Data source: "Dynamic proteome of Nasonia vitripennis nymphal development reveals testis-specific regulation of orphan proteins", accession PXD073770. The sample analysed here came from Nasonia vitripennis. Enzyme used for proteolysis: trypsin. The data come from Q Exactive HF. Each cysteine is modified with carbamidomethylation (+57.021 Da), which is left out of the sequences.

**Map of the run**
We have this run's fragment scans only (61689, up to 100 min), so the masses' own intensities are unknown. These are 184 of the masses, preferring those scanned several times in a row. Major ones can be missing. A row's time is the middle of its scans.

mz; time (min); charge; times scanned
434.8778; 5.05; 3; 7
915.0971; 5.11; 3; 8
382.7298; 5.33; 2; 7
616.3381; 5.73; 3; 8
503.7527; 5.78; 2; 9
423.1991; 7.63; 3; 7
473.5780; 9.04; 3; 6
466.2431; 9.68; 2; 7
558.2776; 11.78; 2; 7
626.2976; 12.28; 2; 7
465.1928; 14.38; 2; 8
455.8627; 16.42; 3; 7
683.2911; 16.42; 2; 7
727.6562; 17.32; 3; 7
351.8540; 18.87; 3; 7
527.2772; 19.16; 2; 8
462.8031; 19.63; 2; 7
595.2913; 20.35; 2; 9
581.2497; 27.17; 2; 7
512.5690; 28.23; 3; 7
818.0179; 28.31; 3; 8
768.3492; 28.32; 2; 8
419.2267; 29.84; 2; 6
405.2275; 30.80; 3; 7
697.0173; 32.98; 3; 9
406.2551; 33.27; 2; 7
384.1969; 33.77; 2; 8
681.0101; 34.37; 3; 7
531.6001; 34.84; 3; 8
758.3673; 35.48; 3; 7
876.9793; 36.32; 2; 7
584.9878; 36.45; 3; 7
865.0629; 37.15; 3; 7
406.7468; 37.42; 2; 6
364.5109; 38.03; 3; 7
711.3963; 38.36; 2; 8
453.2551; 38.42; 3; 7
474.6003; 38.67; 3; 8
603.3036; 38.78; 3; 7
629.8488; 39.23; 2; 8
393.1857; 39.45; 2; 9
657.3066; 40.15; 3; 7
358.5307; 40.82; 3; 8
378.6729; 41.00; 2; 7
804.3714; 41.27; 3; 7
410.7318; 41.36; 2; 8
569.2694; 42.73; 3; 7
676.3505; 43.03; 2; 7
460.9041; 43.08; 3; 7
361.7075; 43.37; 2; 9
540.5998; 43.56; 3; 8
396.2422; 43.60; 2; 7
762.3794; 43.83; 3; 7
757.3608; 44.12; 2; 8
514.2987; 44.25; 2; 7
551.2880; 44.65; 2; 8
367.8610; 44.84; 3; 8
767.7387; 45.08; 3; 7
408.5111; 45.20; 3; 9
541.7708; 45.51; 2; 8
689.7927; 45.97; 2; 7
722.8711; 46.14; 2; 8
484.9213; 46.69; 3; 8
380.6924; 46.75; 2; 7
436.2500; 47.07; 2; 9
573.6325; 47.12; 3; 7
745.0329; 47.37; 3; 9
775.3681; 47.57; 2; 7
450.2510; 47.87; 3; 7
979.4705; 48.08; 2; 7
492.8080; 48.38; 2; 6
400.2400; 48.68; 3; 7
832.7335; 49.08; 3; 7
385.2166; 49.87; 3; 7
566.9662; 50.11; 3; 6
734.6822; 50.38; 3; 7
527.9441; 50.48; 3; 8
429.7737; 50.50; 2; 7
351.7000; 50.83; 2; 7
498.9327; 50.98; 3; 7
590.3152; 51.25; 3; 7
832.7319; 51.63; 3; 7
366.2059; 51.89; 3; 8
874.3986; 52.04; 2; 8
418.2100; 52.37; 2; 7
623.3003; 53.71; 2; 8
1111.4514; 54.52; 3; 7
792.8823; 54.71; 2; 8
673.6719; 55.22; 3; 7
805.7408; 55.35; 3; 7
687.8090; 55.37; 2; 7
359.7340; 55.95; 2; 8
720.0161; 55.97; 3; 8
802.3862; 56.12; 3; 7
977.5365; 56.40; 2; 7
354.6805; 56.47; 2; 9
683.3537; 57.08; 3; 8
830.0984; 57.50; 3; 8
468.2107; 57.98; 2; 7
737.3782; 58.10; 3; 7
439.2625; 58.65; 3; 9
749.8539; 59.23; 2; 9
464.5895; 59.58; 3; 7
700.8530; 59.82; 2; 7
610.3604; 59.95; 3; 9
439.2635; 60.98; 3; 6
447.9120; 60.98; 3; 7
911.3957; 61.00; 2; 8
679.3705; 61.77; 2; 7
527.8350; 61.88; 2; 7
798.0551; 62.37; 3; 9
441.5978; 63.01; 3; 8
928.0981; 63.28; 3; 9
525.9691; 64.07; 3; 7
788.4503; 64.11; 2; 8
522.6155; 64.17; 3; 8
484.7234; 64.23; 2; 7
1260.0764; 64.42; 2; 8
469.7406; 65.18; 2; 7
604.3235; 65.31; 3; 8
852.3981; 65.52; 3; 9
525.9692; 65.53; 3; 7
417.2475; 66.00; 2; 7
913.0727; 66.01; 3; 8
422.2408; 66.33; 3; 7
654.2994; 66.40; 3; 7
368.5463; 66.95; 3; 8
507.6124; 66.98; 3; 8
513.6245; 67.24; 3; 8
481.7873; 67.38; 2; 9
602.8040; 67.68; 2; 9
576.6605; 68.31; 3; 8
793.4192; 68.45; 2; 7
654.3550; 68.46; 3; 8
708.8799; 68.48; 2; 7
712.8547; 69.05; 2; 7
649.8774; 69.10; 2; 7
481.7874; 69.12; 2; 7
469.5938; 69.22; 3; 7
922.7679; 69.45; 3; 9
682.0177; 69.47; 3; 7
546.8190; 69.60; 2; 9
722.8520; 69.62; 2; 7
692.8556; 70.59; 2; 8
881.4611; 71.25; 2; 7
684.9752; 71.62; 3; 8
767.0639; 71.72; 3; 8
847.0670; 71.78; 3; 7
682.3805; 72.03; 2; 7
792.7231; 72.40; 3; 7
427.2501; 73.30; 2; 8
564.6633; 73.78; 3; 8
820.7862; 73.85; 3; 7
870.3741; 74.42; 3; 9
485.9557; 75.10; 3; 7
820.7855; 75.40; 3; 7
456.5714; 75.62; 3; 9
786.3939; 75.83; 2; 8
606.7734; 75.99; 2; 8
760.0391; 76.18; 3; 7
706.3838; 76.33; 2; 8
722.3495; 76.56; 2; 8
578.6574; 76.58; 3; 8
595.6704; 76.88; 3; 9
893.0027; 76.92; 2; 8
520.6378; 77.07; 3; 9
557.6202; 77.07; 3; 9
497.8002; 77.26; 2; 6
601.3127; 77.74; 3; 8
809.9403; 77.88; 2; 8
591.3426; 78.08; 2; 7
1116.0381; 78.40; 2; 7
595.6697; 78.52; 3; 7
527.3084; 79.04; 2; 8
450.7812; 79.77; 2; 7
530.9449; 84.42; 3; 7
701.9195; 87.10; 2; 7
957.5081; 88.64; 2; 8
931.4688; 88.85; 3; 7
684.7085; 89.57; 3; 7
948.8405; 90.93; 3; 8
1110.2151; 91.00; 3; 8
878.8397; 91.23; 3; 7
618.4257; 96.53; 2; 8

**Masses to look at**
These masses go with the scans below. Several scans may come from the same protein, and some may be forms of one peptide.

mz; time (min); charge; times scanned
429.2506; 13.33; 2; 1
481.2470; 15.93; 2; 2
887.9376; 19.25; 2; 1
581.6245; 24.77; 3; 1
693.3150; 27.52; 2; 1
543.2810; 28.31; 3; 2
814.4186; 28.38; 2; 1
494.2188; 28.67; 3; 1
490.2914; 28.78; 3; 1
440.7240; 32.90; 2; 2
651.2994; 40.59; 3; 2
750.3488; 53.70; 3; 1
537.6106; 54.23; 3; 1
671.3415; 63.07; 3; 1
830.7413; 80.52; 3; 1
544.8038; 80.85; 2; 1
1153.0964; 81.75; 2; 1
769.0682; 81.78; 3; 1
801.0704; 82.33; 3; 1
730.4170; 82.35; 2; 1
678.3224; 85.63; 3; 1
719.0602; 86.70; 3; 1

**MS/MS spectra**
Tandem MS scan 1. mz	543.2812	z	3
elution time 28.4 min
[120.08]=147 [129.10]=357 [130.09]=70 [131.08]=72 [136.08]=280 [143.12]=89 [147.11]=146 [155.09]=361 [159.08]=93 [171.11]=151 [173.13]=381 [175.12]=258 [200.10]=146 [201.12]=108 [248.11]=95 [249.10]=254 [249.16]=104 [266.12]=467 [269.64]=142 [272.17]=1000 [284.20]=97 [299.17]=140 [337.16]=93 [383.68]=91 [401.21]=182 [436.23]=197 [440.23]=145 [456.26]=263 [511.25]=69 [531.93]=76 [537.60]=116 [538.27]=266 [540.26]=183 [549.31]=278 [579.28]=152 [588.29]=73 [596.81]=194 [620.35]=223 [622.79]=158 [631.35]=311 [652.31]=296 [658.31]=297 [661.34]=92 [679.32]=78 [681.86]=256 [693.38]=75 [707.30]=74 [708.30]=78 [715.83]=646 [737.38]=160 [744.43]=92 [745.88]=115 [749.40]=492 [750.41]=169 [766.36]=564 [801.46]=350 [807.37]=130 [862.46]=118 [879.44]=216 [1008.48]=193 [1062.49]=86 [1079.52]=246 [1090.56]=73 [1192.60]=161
Annotation:
- 143.12: int. AV-CO
- 171.11: int. AV
- 175.12: y1
- 200.10: int. QA
- 248.11: b2-H2O
- 249.10: b2-NH3
- 266.12: b2
- 269.64: y4^2
- 272.17: y2
- 284.20: int. AVL
- 299.17: int. QAV
- 337.16: b3
- 383.68: y6^2
- 401.21: y3
- 436.23: b4
- 440.23: y7^2
- 537.60: precursor-NH3^3
- 538.27: y4
- 540.26: y9^2
- 549.31: b5
- 588.29: y10-NH3^2
- 596.81: y10^2
- 620.35: b6
- 652.31: y5
- 681.86: y12^2
- 745.88: y13^2
- 749.40: b7
- 766.36: y6
- 879.44: y7
- 1008.48: y8
- 1062.49: y9-NH3
- 1079.52: y9
- 1090.56: b10
- 1192.60: y10
Proposed sequence: HQAVLAEINNHEPR
Posterior probability: 99%
Protein: Spectrin alpha chain (A0A7M7QRC4)

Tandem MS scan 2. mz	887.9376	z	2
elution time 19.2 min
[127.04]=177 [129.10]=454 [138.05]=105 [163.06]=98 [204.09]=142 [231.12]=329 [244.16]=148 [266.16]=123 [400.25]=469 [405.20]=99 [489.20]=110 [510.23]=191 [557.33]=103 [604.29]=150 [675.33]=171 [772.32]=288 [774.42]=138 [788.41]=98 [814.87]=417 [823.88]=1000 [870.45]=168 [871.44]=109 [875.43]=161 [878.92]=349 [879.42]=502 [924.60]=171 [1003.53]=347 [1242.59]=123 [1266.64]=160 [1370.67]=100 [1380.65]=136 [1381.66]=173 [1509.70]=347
Annotation:
- 129.10: y1-H2O
- 266.16: b2
- 400.25: int. KSLA
- 405.20: y3
- 510.23: b4
- 604.29: y5
- 675.33: y6
- 772.32: b6
- 788.41: y7
- 814.87: b14^2
- 823.88: y14^2
- 875.43: y8
- 878.92: precursor-H2O^2
- 879.42: precursor-NH3^2
- 1003.53: y9
- 1242.59: b11
- 1370.67: b12
- 1380.65: y12
- 1381.66: y12 13C
- 1509.70: y13
Proposed sequence: KHEDFDKSLAAQEEK
Posterior probability: 99%
Protein: Spectrin alpha chain (A0A7M7QRC4)

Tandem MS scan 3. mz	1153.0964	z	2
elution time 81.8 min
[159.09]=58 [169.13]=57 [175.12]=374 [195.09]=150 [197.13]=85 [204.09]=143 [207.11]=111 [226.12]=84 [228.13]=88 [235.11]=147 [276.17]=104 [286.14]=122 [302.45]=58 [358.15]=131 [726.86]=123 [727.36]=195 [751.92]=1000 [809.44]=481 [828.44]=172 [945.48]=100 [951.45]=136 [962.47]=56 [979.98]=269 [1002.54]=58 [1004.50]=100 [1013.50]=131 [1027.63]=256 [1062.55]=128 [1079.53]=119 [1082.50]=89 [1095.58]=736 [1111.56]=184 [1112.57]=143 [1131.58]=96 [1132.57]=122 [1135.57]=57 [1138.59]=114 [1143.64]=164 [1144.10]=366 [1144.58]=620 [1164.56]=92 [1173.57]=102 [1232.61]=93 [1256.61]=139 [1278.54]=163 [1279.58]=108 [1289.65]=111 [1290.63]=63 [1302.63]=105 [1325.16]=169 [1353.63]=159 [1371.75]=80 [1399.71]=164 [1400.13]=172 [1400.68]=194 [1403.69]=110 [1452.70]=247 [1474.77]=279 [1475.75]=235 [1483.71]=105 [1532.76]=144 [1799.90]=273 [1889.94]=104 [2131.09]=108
Annotation:
- 175.12: y1
- 286.14: b3
- 751.92: y13^2
- 809.44: y14^2
- 945.48: b18^2
- 1027.63: y9
- 1095.58: y20^2
- 1144.10: precursor-H2O^2
- 1144.58: precursor-NH3^2
- 1278.54: b12
- 1889.94: b18
- 2131.09: b20
Proposed sequence: DAVLSSDDFGRDLASVQLLQR
Posterior probability: 90%
Protein: Spectrin alpha chain (A0A7M7QRC4)

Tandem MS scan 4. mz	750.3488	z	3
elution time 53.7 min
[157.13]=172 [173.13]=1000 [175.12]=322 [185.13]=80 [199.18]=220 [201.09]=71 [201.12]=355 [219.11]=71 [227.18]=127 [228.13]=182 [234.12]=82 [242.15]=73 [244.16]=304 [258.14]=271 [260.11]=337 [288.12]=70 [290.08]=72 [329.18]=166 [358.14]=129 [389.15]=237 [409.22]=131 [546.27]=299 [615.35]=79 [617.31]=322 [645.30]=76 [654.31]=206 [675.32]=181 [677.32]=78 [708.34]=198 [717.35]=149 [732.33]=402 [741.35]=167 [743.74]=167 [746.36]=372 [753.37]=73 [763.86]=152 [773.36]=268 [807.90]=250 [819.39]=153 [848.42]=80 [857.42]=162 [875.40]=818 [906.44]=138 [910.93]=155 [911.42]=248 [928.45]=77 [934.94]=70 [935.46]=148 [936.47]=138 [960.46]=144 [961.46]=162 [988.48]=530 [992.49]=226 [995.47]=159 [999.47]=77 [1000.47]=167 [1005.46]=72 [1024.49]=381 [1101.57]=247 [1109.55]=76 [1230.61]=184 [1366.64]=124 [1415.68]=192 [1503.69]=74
Annotation:
- 175.12: y1
- 260.11: b2
- 389.15: b3
- 409.22: y3
- 546.27: y4
- 675.32: y5
- 708.34: y12^2
- 746.36: y6
- 763.86: y13-NH3^2
- 807.90: y14^2
- 848.42: y15-H2O^2
- 857.42: y15^2
- 875.40: y7
- 988.48: y8
- 995.47: y17^2
- 1101.57: y9
- 1230.61: y10
- 1415.68: y12
- 1503.69: b13
Proposed sequence: MQEM[+15.9949]VAQGQELIEAEHYAR
Posterior probability: 99%
Protein: Spectrin alpha chain (A0A7M7QRC4)

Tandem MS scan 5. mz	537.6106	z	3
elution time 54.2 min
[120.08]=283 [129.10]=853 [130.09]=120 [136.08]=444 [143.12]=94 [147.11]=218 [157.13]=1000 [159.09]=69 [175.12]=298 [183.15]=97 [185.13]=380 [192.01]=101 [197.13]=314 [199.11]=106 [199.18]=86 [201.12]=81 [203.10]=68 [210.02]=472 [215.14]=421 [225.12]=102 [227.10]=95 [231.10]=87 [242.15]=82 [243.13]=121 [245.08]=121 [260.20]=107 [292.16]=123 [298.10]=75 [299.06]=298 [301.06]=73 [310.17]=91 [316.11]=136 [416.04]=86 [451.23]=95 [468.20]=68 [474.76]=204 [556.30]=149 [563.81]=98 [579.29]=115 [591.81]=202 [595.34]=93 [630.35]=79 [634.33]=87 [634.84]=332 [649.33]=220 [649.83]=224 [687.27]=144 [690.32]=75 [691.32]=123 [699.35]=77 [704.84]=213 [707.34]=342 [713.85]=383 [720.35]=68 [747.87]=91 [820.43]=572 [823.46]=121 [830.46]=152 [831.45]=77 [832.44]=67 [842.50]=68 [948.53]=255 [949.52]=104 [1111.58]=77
Annotation:
- 120.08: imm. F
- 136.08: imm. Y
- 157.13: a2
- 175.12: y1
- 185.13: b2
- 215.14: int. LE-CO
- 225.12: int. LE-H2O
- 242.15: int. LQ
- 243.13: int. LE
- 245.08: int. ED
- 292.16: int. YK
- 298.10: int. EDA-H2O
- 316.11: int. EDA
- 451.23: y3
- 474.76: y7^2
- 556.30: y8^2
- 579.29: y4
- 591.81: y9^2
- 649.33: y10^2
- 649.83: y10^2 13C
- 690.32: y5-NH3
- 704.84: y11-H2O^2
- 707.34: y5
- 713.85: y11^2
- 820.43: y6
- 948.53: y7
- 1111.58: y8
Proposed sequence: ALEDAYKLQQFER
Posterior probability: 99%
Protein: Spectrin alpha chain (A0A7M7QRC4)

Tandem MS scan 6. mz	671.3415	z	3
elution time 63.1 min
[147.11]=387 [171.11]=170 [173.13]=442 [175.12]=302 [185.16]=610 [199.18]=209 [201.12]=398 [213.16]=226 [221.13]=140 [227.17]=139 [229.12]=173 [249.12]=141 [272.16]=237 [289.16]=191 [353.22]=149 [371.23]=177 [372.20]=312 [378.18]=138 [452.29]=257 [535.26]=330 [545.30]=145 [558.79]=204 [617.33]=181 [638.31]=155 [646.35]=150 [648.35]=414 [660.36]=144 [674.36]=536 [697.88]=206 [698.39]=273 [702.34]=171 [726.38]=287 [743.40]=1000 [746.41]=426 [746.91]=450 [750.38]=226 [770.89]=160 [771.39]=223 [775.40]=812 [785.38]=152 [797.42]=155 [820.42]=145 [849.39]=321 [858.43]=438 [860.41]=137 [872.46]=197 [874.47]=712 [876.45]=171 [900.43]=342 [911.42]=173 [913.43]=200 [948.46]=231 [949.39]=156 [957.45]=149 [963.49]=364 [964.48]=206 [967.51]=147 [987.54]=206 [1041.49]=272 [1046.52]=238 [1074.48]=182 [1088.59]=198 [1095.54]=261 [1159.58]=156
Annotation:
- 147.11: y1
- 372.20: y7^2
- 545.30: y5
- 558.79: y10-H2O^2
- 646.35: y6
- 743.40: y7
- 858.43: y8
- 860.41: b8-H2O
- 1041.49: b9
Proposed sequence: LKFATDDSYLDPTNLNGK
Posterior probability: 90%
Protein: Spectrin alpha chain (A0A7M7QRC4)

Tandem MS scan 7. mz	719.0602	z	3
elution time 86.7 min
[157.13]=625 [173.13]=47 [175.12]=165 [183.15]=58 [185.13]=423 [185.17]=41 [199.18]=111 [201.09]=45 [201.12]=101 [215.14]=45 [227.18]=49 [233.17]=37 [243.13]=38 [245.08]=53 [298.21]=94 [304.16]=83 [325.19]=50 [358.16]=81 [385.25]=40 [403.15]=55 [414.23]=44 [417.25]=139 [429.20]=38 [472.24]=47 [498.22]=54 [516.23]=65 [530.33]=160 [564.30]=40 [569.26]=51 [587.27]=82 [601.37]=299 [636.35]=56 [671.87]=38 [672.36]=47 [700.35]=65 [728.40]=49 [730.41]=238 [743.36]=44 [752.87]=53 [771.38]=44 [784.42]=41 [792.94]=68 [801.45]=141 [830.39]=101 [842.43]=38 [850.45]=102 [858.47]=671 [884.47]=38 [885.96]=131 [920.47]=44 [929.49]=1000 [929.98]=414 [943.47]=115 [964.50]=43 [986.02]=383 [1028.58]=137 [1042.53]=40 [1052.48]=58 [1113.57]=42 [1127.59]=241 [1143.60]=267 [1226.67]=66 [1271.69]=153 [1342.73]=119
Annotation:
- 157.13: a2
- 173.13: int. IS-CO
- 175.12: y1
- 185.13: b2
- 199.18: int. II-CO
- 201.09: int. AE
- 201.12: int. IS
- 215.14: int. EL-CO
- 227.18: int. II
- 243.13: int. EL
- 245.08: int. DE
- 298.21: b3
- 304.16: y2
- 358.16: int. DEL
- 385.25: b4
- 403.15: int. SADE
- 414.23: int. AKDV
- 417.25: y3
- 429.20: int. ADEL
- 530.33: y4
- 564.30: b11^2
- 601.37: y5
- 636.35: y12^2
- 671.87: y13^2
- 672.36: a7
- 700.35: b7
- 730.41: y6
- 784.42: y7-NH3
- 792.94: y15^2
- 801.45: y7
- 850.45: y16^2
- 858.47: y8
- 884.47: b9
- 885.96: y17^2
- 920.47: y18-H2O^2
- 986.02: y19^2
- 1028.58: y10
- 1127.59: b11
- 1143.60: y11
- 1226.67: b12
- 1271.69: y12
- 1342.73: y13
Proposed sequence: AIISADELAKDVAGAEALLER
Posterior probability: 99%
Protein: Spectrin alpha chain (A0A7M7QRC4)

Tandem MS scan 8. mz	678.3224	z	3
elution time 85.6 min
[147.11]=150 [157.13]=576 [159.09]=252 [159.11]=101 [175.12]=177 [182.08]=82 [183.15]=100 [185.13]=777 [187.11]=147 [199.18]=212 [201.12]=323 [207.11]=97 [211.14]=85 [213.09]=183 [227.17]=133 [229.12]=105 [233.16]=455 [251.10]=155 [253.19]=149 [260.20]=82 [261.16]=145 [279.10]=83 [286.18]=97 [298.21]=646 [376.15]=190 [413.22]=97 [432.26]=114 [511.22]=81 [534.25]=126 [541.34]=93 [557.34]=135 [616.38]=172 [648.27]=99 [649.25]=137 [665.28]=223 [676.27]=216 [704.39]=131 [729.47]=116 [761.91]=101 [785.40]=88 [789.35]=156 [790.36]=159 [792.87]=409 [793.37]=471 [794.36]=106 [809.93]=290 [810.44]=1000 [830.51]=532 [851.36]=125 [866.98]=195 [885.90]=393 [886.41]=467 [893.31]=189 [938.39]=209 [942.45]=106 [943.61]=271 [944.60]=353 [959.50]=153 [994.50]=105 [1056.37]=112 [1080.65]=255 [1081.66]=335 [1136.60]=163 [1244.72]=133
Annotation:
- 159.09: imm. W
- 175.12: y1
- 233.16: a2
- 261.16: b2
- 534.25: y4
- 648.27: y5-NH3
- 665.28: y5
- 792.87: y12^2
- 793.37: y12^2 13C
- 851.36: y6
- 885.90: y14^2
- 886.41: y14^2 13C
- 938.39: y7
- 942.45: y15^2
- 994.50: b8
Proposed sequence: FLADYRDLVSWMNNMR selected as M+2
Posterior probability: 99%
Protein: Spectrin alpha chain (A0A7M7QRC4)

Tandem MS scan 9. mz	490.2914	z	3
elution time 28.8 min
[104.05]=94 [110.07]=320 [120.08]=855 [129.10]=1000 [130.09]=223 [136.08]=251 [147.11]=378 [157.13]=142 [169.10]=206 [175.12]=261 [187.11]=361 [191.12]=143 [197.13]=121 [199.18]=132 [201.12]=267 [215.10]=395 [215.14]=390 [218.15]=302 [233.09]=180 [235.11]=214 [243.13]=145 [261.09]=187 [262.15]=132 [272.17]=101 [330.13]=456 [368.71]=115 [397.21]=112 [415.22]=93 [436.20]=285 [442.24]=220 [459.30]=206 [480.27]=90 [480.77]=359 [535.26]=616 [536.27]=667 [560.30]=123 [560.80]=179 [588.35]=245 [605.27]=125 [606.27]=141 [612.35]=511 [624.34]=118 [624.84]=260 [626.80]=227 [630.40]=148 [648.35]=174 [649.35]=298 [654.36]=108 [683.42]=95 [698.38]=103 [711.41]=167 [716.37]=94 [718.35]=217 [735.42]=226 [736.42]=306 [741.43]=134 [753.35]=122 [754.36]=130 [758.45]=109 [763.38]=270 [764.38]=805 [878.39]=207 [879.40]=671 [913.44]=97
Annotation:
- 129.10: y1-H2O
- 130.09: y1-NH3
- 147.11: y1
- 442.24: b4
- 612.35: b6
- 630.40: y5
- 683.42: a7
- 711.41: b7
- 741.43: y6-NH3
- 758.45: y6
Proposed sequence: GRDLIGVQNLQKK
Posterior probability: 90%
Protein: Spectrin alpha chain (A0A7M7QRC4)
Probably mixed in: VDDIVCTR, charge 2, m/z 489.24; its peaks: y1 175.12, b2 215.10, b3 330.13, y3 436.20, y4 535.26, y5 648.35, y6 763.38

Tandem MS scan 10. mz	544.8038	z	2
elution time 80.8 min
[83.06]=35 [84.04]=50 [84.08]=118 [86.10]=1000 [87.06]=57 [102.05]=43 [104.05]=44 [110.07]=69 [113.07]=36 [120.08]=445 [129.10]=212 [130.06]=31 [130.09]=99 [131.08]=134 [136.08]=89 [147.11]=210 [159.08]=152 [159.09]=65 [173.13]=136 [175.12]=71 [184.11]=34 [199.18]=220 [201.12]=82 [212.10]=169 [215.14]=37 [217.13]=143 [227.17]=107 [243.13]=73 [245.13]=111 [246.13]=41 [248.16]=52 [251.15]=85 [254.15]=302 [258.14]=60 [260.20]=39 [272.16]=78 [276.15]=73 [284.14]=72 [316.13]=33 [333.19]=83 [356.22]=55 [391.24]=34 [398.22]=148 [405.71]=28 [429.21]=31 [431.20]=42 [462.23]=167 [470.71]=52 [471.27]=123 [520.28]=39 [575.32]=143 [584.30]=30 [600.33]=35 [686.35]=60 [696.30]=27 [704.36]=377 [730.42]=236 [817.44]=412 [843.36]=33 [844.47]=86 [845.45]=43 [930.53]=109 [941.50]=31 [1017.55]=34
Annotation:
- 84.04: imm. E-H2O
- 84.08: imm. K-NH3
- 86.10: imm. L/I
- 102.05: imm. E
- 129.10: y1-H2O
- 130.09: y1-NH3
- 131.08: a2
- 147.11: y1
- 159.08: b2
- 159.09: imm. W
- 173.13: int. SL-CO
- 199.18: int. LL-CO
- 201.12: int. SL
- 215.14: int. LE-CO
- 227.17: int. LL
- 243.13: int. LE
- 254.15: b3-H2O
- 258.14: y2-H2O
- 272.16: b3
- 276.15: y2
- 316.13: int. WE
- 356.22: int. LLE
- 429.21: int. ELW
- 462.23: y3
- 575.32: y4
- 686.35: y5-H2O
- 704.36: y5
- 817.44: y6
- 930.53: y7
- 1017.55: y8
Proposed sequence: ASLLELWEK
Posterior probability: 99%
Protein: Spectrin alpha chain (A0A7M7QRC4)
Probably mixed in: FPNPLEMIK, charge 2, m/z 544.79; its peaks: b2 245.13, y2 260.20, y3 391.24, y4 520.28, y6 730.42, y8 941.50

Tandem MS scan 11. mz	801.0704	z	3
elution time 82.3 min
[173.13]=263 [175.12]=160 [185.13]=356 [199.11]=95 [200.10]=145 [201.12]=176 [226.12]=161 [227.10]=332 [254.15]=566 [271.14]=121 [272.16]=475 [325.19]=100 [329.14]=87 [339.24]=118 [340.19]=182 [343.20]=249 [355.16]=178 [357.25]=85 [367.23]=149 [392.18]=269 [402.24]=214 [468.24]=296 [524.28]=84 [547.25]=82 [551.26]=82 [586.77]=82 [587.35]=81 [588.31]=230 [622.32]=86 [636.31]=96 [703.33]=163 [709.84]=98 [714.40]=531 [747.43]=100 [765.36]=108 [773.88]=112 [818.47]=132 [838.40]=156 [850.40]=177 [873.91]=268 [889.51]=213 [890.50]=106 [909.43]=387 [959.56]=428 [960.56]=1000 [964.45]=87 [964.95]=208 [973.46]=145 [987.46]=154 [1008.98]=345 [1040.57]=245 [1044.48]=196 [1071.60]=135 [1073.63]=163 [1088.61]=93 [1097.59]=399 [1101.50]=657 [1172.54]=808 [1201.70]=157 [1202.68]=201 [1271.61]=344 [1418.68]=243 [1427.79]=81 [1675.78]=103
Annotation:
- 173.13: int. SI-CO
- 175.12: y1
- 185.13: b2
- 200.10: int. AQ
- 201.12: int. SI
- 254.15: b3-H2O
- 271.14: int. AQA
- 272.16: b3
- 329.14: int. AEQ
- 343.20: int. ASIA
- 367.23: b4-H2O
- 402.24: y3
- 551.26: y10^2
- 586.77: y11^2
- 588.31: y5
- 636.31: y12^2
- 703.33: y6
- 709.84: y13^2
- 765.36: y14-NH3^2
- 773.88: y14^2
- 838.40: y15^2
- 850.40: y7
- 873.91: y16^2
- 909.43: y17^2
- 964.45: y18-H2O^2
- 964.95: y18-NH3^2
- 973.46: y18^2
- 987.46: y8
- 1008.98: y19^2
- 1044.48: y9
- 1101.50: y10
- 1172.54: y11
- 1271.61: y12
- 1418.68: y13
- 1675.78: y15
Proposed sequence: IASIAQAAEQFVAGGHFDADNIR
Posterior probability: 99%
Protein: Spectrin alpha chain (A0A7M7QRC4)
Probably mixed in: ATPQEIAAATVTALSR, charge 2, m/z 800.44; its peaks: y7 747.43, y8 818.47, y9 889.51, y11 1073.63, y12 1202.68, y14 1427.79

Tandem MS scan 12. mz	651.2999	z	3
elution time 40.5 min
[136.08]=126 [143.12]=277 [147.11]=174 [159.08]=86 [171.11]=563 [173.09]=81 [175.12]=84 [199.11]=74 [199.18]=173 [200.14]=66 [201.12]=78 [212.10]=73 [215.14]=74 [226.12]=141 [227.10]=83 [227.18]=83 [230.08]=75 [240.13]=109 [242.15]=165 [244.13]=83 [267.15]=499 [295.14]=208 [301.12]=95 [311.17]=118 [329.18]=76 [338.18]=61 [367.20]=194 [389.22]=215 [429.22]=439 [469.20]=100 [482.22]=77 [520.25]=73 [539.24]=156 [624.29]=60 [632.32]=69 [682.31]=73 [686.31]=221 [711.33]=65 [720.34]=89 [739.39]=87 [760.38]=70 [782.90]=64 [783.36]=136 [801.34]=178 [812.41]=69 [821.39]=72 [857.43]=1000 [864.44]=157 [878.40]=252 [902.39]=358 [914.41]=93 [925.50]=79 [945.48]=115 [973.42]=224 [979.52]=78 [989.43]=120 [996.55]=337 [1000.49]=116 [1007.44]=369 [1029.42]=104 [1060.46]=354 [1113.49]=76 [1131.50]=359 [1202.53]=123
Annotation:
- 136.08: imm. Y
- 175.12: y1
- 338.18: y2
- 520.25: b4
- 682.31: y5
- 783.36: y6
- 914.41: y7
- 1029.42: y8
Proposed sequence: KFDEFQKDMTSQEYR
Posterior probability: 85%
Lower-ranked matches: KDFEFQKDMTSQEYR (5%)
Two adjacent residues could be the other way round.
Protein: Spectrin alpha chain (A0A7M7QRC4)

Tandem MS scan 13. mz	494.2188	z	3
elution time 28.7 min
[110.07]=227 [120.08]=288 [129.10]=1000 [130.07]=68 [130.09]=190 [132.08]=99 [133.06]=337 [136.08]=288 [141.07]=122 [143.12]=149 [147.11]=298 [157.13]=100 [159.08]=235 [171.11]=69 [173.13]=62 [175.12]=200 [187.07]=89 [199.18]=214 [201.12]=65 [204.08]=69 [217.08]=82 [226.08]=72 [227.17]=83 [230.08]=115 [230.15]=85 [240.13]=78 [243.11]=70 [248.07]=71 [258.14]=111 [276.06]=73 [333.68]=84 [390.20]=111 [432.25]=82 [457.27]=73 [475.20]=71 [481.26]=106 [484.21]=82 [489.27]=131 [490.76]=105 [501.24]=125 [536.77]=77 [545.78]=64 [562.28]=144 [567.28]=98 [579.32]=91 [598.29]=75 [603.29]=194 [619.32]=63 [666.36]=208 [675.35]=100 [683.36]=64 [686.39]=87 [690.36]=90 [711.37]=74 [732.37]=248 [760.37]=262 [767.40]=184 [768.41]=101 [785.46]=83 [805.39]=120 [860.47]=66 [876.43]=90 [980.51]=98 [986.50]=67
Annotation:
- 129.10: y1-H2O
- 130.09: y1-NH3
- 147.11: y1
- 248.07: a2
- 258.14: y2-H2O
- 276.06: b2
- 390.20: y3
- 481.26: y8^2
- 489.27: y4
- 536.77: y9-H2O^2
- 545.78: y9^2
- 603.29: y10^2
- 675.35: y5
- 732.37: y6
- 860.47: y7
Proposed sequence: DCDETKGWVNEK
Posterior probability: 99%
Protein: Spectrin alpha chain (A0A7M7QRC4)

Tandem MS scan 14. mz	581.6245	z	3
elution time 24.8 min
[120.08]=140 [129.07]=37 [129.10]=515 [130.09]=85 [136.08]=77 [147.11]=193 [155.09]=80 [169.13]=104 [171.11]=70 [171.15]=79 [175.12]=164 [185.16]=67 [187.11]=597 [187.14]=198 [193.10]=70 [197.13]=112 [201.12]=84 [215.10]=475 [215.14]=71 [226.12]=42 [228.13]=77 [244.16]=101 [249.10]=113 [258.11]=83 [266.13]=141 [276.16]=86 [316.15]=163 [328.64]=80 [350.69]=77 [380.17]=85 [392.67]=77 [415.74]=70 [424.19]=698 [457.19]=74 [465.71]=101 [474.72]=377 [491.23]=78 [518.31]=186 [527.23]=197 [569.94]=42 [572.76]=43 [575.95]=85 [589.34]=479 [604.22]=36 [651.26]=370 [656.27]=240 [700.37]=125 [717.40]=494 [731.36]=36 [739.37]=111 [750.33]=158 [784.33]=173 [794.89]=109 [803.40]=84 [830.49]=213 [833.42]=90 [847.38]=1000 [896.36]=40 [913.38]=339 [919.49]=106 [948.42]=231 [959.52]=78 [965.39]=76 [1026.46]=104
Annotation:
- 120.08: imm. F
- 175.12: y1
- 249.10: b2-NH3
- 266.13: b2
- 276.16: y2
- 328.64: b5^2
- 350.69: y6-NH3^2
- 380.17: b3
- 392.67: b6^2
- 415.74: y7^2
- 457.19: b7^2
- 518.31: y4
- 527.23: b4
- 575.95: precursor-NH3^3
- 589.34: y5
- 656.27: b5
- 700.37: y6-NH3
- 717.40: y6
- 739.37: y12^2
- 784.33: b6
- 794.89: y13-NH3^2
- 803.40: y13^2
- 830.49: y7
- 896.36: b7-NH3
- 913.38: b7
- 959.52: y8
- 1026.46: b8
Proposed sequence: HQNFEQELQANKTR
Posterior probability: 99%
Protein: Spectrin alpha chain (A0A7M7QRC4)
Probably mixed in: DVTPVCSCPK, charge 2, m/z 581.77; its peaks: y1 147.11, b2 215.10, y2 244.16, b3 316.15, y4 491.23, y5 651.26, y7 847.38, y8 948.42

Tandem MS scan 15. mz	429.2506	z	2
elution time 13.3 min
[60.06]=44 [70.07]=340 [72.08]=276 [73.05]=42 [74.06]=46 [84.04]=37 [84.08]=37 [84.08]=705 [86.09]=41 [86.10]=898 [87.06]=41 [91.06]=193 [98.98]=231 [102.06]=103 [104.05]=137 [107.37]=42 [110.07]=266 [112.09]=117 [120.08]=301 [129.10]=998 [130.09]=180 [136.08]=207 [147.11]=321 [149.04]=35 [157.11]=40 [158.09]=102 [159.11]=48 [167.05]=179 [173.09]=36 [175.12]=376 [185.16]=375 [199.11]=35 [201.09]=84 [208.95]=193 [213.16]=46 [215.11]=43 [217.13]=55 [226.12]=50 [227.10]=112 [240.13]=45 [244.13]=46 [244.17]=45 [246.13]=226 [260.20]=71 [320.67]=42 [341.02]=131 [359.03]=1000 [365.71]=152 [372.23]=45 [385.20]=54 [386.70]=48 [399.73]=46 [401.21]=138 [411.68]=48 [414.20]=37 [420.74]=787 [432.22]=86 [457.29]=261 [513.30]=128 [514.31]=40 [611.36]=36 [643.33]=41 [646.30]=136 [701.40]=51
Annotation:
- 72.08: imm. V
- 84.04: imm. E-H2O
- 86.10: imm. L/I
- 102.06: imm. E
- 112.09: imm. R-NH3
- 157.11: y1-H2O
- 158.09: y1-NH3
- 175.12: y1
- 215.11: y2-NH3
- 414.20: b3
- 420.74: precursor-NH3^2
- 701.40: y6
Proposed sequence: REQVLGR
Posterior probability: 85%
Lower-ranked matches: something else (15%)
Protein: Spectrin alpha chain (A0A7M7QRC4)

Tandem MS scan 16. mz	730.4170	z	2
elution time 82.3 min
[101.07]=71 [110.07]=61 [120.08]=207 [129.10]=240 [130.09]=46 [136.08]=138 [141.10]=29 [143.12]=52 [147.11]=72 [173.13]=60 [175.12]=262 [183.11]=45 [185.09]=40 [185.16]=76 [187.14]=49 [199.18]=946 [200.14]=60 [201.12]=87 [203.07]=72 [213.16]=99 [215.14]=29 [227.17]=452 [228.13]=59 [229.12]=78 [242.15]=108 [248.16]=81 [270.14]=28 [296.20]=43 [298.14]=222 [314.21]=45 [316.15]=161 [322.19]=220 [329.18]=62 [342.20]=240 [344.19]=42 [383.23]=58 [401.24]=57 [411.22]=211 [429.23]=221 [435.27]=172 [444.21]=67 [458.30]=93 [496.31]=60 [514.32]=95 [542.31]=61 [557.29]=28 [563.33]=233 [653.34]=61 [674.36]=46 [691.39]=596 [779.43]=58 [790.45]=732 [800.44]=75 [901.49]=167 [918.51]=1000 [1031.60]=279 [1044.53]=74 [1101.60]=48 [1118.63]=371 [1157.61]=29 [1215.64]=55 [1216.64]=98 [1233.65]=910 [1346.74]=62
Annotation:
- 101.07: imm. Q
- 120.08: imm. F
- 173.13: int. SL-CO
- 175.12: y1
- 183.11: int. SL-H2O
- 199.18: a2
- 200.14: int. QV-CO
- 201.12: int. SL
- 203.07: int. DS
- 227.17: b2
- 228.13: int. QV
- 229.12: int. LD
- 242.15: int. LQ
- 298.14: int. LDS-H2O
- 314.21: a3
- 316.15: int. LDS
- 322.19: y2
- 329.18: int. SLQ
- 342.20: b3
- 401.24: a4
- 411.22: b4-H2O
- 429.23: b4
- 435.27: y3
- 444.21: int. DSLQ
- 514.32: a5
- 542.31: b5
- 563.33: y4
- 653.34: b6-NH3
- 674.36: y5-NH3
- 691.39: y5
- 790.45: y6
- 901.49: y7-NH3
- 918.51: y7
- 1031.60: y8
- 1101.60: y9-NH3
- 1118.63: y9
- 1215.64: y10-H2O
- 1233.65: y10
- 1346.74: y11
Proposed sequence: LLDSLQVQQLFR
Posterior probability: 99%
Protein: Spectrin alpha chain (A0A7M7QRC4)

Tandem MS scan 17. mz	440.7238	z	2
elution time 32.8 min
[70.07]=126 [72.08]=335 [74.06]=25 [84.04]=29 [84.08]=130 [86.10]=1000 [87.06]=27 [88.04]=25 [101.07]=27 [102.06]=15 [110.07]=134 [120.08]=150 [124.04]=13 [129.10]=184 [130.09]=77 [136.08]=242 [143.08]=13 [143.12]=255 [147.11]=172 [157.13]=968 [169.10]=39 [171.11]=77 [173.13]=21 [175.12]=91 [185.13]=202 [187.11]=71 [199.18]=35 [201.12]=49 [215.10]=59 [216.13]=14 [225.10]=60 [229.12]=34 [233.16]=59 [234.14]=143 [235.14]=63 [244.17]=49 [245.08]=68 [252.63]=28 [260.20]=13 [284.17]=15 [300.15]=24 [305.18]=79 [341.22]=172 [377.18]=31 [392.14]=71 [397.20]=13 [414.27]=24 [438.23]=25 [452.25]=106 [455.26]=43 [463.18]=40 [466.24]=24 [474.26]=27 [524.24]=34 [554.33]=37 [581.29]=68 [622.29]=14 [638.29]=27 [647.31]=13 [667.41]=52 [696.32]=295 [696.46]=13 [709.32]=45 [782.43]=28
Annotation:
- 84.04: imm. E-H2O
- 84.08: imm. K-NH3
- 86.10: imm. L/I
- 88.04: imm. D
- 102.06: imm. E
- 120.08: imm. F
- 129.10: y1-H2O
- 130.09: y1-NH3
- 147.11: y1
- 157.13: a2
- 185.13: b2
- 201.12: int. LD-CO
- 216.13: y2-H2O
- 229.12: int. LD
- 234.14: y2
- 245.08: int. DE
- 300.15: b3
- 305.18: y3
- 392.14: int. DEF
- 452.25: y4
- 463.18: int. DEFA
- 581.29: y5
- 696.32: y6
Proposed sequence: ALDEFASK
Posterior probability: 99%
Protein: Spectrin alpha chain (A0A7M7QRC4)
Probably mixed in: VDIVNPPK, charge 2, m/z 441.26; its peaks: b2 215.10, y2 244.17, y3 341.22, y5 554.33, y6 667.41, y7 782.43

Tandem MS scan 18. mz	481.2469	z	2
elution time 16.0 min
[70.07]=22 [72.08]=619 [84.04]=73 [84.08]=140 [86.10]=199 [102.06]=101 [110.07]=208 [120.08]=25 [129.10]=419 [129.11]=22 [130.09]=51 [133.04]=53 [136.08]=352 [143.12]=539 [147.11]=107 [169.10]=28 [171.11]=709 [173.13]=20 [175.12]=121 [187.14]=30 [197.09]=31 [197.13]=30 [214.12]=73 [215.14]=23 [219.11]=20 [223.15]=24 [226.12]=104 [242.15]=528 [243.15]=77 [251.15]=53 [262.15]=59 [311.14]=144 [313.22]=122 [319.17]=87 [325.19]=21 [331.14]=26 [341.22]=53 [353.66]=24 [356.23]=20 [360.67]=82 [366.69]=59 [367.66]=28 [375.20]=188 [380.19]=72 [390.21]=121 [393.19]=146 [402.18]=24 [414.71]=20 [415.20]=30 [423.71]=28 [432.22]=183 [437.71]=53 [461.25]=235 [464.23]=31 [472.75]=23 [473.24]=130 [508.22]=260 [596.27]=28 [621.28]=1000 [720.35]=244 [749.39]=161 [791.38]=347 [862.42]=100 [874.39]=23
Annotation:
- 72.08: imm. V
- 129.11: imm. R
- 133.04: imm. C(cam)
- 143.12: a2
- 171.11: b2
- 175.12: y1
- 242.15: b3
- 262.15: y2
- 311.14: y6^2
- 313.22: a4
- 319.17: y3
- 331.14: int. AVC
- 341.22: b4
- 360.67: y7^2
- 390.21: y4
- 402.18: int. AAVC
- 461.25: y5
- 621.28: y6
- 720.35: y7
- 791.38: y8
- 862.42: y9
Proposed sequence: VAAVCAAGSR
Posterior probability: 99%
Protein: Spectrin alpha chain (A0A7M7QRC4)

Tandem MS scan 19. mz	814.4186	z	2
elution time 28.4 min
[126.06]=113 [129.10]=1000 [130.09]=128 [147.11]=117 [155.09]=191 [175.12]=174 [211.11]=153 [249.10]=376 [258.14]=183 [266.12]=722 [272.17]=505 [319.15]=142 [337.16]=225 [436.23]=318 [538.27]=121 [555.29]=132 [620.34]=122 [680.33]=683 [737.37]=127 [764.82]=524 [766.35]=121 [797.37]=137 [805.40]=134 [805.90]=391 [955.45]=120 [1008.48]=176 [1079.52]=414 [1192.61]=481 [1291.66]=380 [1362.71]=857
The same neutral mass as scan 1, in a different charge state and at about the same time. Recurring here: scan 1's b4, y1, y2, y4, y6, y8, y9 and y10.
Annotation:
- 175.12: y1
- 249.10: b2-NH3
- 266.12: b2
- 272.17: y2
- 319.15: b3-H2O
- 337.16: b3
- 436.23: b4
- 538.27: y4
- 737.37: y13-NH3^2
- 766.35: y6
- 805.40: precursor-H2O^2
- 805.90: precursor-NH3^2
- 1008.48: y8
- 1079.52: y9
- 1192.61: y10
- 1291.66: y11
- 1362.71: y12
Proposed sequence: HQAVLAEINNHEPR
Posterior probability: 99%
Protein: Spectrin alpha chain (A0A7M7QRC4)

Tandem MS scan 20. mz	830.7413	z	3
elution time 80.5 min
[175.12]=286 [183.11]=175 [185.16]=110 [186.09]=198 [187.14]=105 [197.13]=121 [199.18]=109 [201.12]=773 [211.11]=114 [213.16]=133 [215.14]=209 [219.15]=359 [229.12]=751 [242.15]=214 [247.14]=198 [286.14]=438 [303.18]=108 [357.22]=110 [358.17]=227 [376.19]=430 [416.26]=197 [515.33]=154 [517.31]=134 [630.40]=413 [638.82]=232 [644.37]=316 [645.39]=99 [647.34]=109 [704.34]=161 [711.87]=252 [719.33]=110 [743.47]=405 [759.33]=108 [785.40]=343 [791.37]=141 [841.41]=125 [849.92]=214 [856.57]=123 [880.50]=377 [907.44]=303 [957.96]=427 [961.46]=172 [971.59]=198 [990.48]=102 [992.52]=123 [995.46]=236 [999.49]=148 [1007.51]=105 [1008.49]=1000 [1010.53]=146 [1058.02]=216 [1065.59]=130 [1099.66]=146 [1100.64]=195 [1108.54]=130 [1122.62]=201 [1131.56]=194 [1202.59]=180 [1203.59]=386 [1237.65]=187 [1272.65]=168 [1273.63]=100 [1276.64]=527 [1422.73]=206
Annotation:
- 175.12: y1
- 185.16: int. VL-CO
- 186.09: int. GQ
- 201.12: a2
- 211.11: b2-H2O
- 213.16: int. VL
- 219.15: int. VF-CO
- 229.12: b2
- 242.15: int. LQ
- 247.14: int. VF
- 303.18: y2
- 358.17: b3-H2O
- 376.19: b3
- 416.26: y3
- 515.33: y4
- 644.37: y5
- 711.87: y12^2
- 785.40: y13^2
- 841.41: y14-NH3^2
- 849.92: y14^2
- 880.50: y7
- 907.44: y15^2
- 957.96: y16^2
- 992.52: y8-NH3
- 999.49: y17-H2O^2
- 1008.49: y17^2
- 1058.02: y18^2
- 1122.62: y9
- 1131.56: y19^2
- 1237.65: y10
- 1422.73: y12
Proposed sequence: EVFVTTDEFGQDLEHVEVLQR
Posterior probability: 99%
Protein: Spectrin alpha chain (A0A7M7QRC4)

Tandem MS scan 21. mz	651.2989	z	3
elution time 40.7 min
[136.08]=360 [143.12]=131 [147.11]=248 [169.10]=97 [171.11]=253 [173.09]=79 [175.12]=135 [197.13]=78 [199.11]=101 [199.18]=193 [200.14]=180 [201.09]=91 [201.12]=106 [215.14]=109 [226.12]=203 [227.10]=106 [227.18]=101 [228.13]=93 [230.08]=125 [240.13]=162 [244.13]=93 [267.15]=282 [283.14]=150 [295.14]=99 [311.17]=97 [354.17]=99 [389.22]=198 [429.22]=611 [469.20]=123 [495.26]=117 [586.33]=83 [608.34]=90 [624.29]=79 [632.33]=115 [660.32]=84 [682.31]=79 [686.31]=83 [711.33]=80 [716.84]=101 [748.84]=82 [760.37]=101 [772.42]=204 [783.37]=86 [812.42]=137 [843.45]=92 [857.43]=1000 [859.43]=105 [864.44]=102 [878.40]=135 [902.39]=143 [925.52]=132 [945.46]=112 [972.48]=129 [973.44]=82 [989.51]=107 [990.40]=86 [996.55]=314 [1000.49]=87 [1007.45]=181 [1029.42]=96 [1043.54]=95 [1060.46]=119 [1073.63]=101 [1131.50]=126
The same precursor as scan 12 and at about the same time. Recurring here: that scan's y1, y5, y6 and y8.
Annotation:
- 136.08: imm. Y
- 175.12: y1
- 682.31: y5
- 716.84: y11^2
- 783.37: y6
- 1029.42: y8
Proposed sequence: KFDEFQKDMTSQEYR
Posterior probability: 85%
Lower-ranked matches: something else (15%)
Protein: Spectrin alpha chain (A0A7M7QRC4)

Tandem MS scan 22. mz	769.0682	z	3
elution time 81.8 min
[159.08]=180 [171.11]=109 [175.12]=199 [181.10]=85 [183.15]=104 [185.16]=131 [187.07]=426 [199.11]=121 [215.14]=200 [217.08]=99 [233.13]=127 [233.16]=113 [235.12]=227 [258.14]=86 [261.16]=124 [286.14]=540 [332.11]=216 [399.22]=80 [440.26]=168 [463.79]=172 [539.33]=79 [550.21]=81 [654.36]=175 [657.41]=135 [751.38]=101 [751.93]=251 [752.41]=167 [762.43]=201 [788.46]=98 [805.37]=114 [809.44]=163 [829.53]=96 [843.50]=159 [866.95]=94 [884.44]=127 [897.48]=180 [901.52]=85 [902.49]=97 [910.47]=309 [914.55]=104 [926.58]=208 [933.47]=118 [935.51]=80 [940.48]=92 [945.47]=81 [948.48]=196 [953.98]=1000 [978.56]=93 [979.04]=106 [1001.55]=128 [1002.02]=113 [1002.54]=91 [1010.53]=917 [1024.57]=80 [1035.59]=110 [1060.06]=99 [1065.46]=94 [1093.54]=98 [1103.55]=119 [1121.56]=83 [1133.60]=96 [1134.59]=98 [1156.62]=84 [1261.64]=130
Same neutral mass as scan 3, at another charge and at about the same time. The peaks in common include that scan's b3, b18^2, y1, y13^2 and y14^2.
Annotation:
- 159.08: a2
- 171.11: int. AV
- 175.12: y1
- 187.07: b2
- 258.14: a3
- 286.14: b3
- 399.22: b4
- 657.41: y5
- 751.93: y13^2
- 809.44: y14^2
- 843.50: y7
- 866.95: y15^2
- 910.47: y16^2
- 914.55: y8
- 945.47: b18^2
- 953.98: y17^2
- 1010.53: y18^2
- 1060.06: y19^2
Proposed sequence: DAVLSSDDFGRDLASVQLLQR
Posterior probability: 99%
Protein: Spectrin alpha chain (A0A7M7QRC4)

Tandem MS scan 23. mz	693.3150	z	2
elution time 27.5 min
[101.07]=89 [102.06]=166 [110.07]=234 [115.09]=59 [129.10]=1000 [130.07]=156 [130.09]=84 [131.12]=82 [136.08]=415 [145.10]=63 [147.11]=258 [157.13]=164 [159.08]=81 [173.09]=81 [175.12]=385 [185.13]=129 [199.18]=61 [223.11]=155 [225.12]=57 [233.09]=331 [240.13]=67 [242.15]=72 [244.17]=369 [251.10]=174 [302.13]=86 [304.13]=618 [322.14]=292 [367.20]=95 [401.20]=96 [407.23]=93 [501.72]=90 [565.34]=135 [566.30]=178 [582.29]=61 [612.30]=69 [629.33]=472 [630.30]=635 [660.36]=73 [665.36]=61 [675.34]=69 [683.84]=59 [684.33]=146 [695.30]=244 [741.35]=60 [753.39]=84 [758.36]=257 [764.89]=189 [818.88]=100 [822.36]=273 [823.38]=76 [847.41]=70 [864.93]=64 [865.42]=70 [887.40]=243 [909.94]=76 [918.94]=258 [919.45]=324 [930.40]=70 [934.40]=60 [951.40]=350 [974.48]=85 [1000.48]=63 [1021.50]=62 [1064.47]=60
Annotation:
- 101.07: imm. Q
- 102.06: imm. E
- 136.08: imm. Y
- 175.12: y1
- 223.11: a2
- 233.09: b2-H2O
- 251.10: b2
- 304.13: b3-H2O
- 322.14: b3
- 401.20: int. SALE
- 630.30: y5-CH4SO
- 758.36: y6-CH4SO
- 822.36: y6
- 887.40: y7-CH4SO
- 951.40: y7
- 1000.48: y8-CH4SO
- 1064.47: b9
Proposed sequence: YSALEQPM[+15.9949]QM[+15.9949]R
Posterior probability: 99%
Protein: Spectrin alpha chain (A0A7M7QRC4)

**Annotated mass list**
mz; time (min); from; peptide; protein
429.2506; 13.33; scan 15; REQVLGR; Spectrin alpha chain (A0A7M7QRC4)
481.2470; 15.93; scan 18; VAAVCAAGSR; Spectrin alpha chain (A0A7M7QRC4)
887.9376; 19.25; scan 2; KHEDFDKSLAAQEEK; Spectrin alpha chain (A0A7M7QRC4)
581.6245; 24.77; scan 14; HQNFEQELQANKTR; Spectrin alpha chain (A0A7M7QRC4)
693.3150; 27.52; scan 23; YSALEQPM[+15.9949]QM[+15.9949]R; Spectrin alpha chain (A0A7M7QRC4)
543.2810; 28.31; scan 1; HQAVLAEINNHEPR; Spectrin alpha chain (A0A7M7QRC4)
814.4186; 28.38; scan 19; HQAVLAEINNHEPR; Spectrin alpha chain (A0A7M7QRC4)
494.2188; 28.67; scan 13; DCDETKGWVNEK; Spectrin alpha chain (A0A7M7QRC4)
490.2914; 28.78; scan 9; GRDLIGVQNLQKK; Spectrin alpha chain (A0A7M7QRC4)
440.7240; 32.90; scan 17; ALDEFASK; Spectrin alpha chain (A0A7M7QRC4)
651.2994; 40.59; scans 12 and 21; KFDEFQKDMTSQEYR; Spectrin alpha chain (A0A7M7QRC4)
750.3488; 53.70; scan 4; MQEM[+15.9949]VAQGQELIEAEHYAR; Spectrin alpha chain (A0A7M7QRC4)
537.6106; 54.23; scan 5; ALEDAYKLQQFER; Spectrin alpha chain (A0A7M7QRC4)
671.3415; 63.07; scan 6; LKFATDDSYLDPTNLNGK; Spectrin alpha chain (A0A7M7QRC4)
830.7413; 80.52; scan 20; EVFVTTDEFGQDLEHVEVLQR; Spectrin alpha chain (A0A7M7QRC4)
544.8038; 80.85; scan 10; ASLLELWEK; Spectrin alpha chain (A0A7M7QRC4)
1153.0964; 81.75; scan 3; DAVLSSDDFGRDLASVQLLQR; Spectrin alpha chain (A0A7M7QRC4)
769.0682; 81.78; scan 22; DAVLSSDDFGRDLASVQLLQR; Spectrin alpha chain (A0A7M7QRC4)
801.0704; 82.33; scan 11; IASIAQAAEQFVAGGHFDADNIR; Spectrin alpha chain (A0A7M7QRC4)
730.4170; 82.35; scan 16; LLDSLQVQQLFR; Spectrin alpha chain (A0A7M7QRC4)
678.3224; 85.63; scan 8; FLADYRDLVSWMNNMR selected as M+2; Spectrin alpha chain (A0A7M7QRC4)
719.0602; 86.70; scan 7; AIISADELAKDVAGAEALLER; Spectrin alpha chain (A0A7M7QRC4)

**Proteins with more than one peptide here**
- Scans 1, 2, 3, 4, 5, 6, 7, 8, 9, 10, 11, 12, 13, 14, 15, 16, 17, 18, 19, 20, 21, 22 and 23: 20 peptides of Spectrin alpha chain (A0A7M7QRC4). These scans cover residues 23-29, 173-208, 279-299, 371-407, 455-463, 513-527, 530-537, 573-615, 619-651, 739-761, 771-781, 785-796 and 818-854 of its 2421 residues.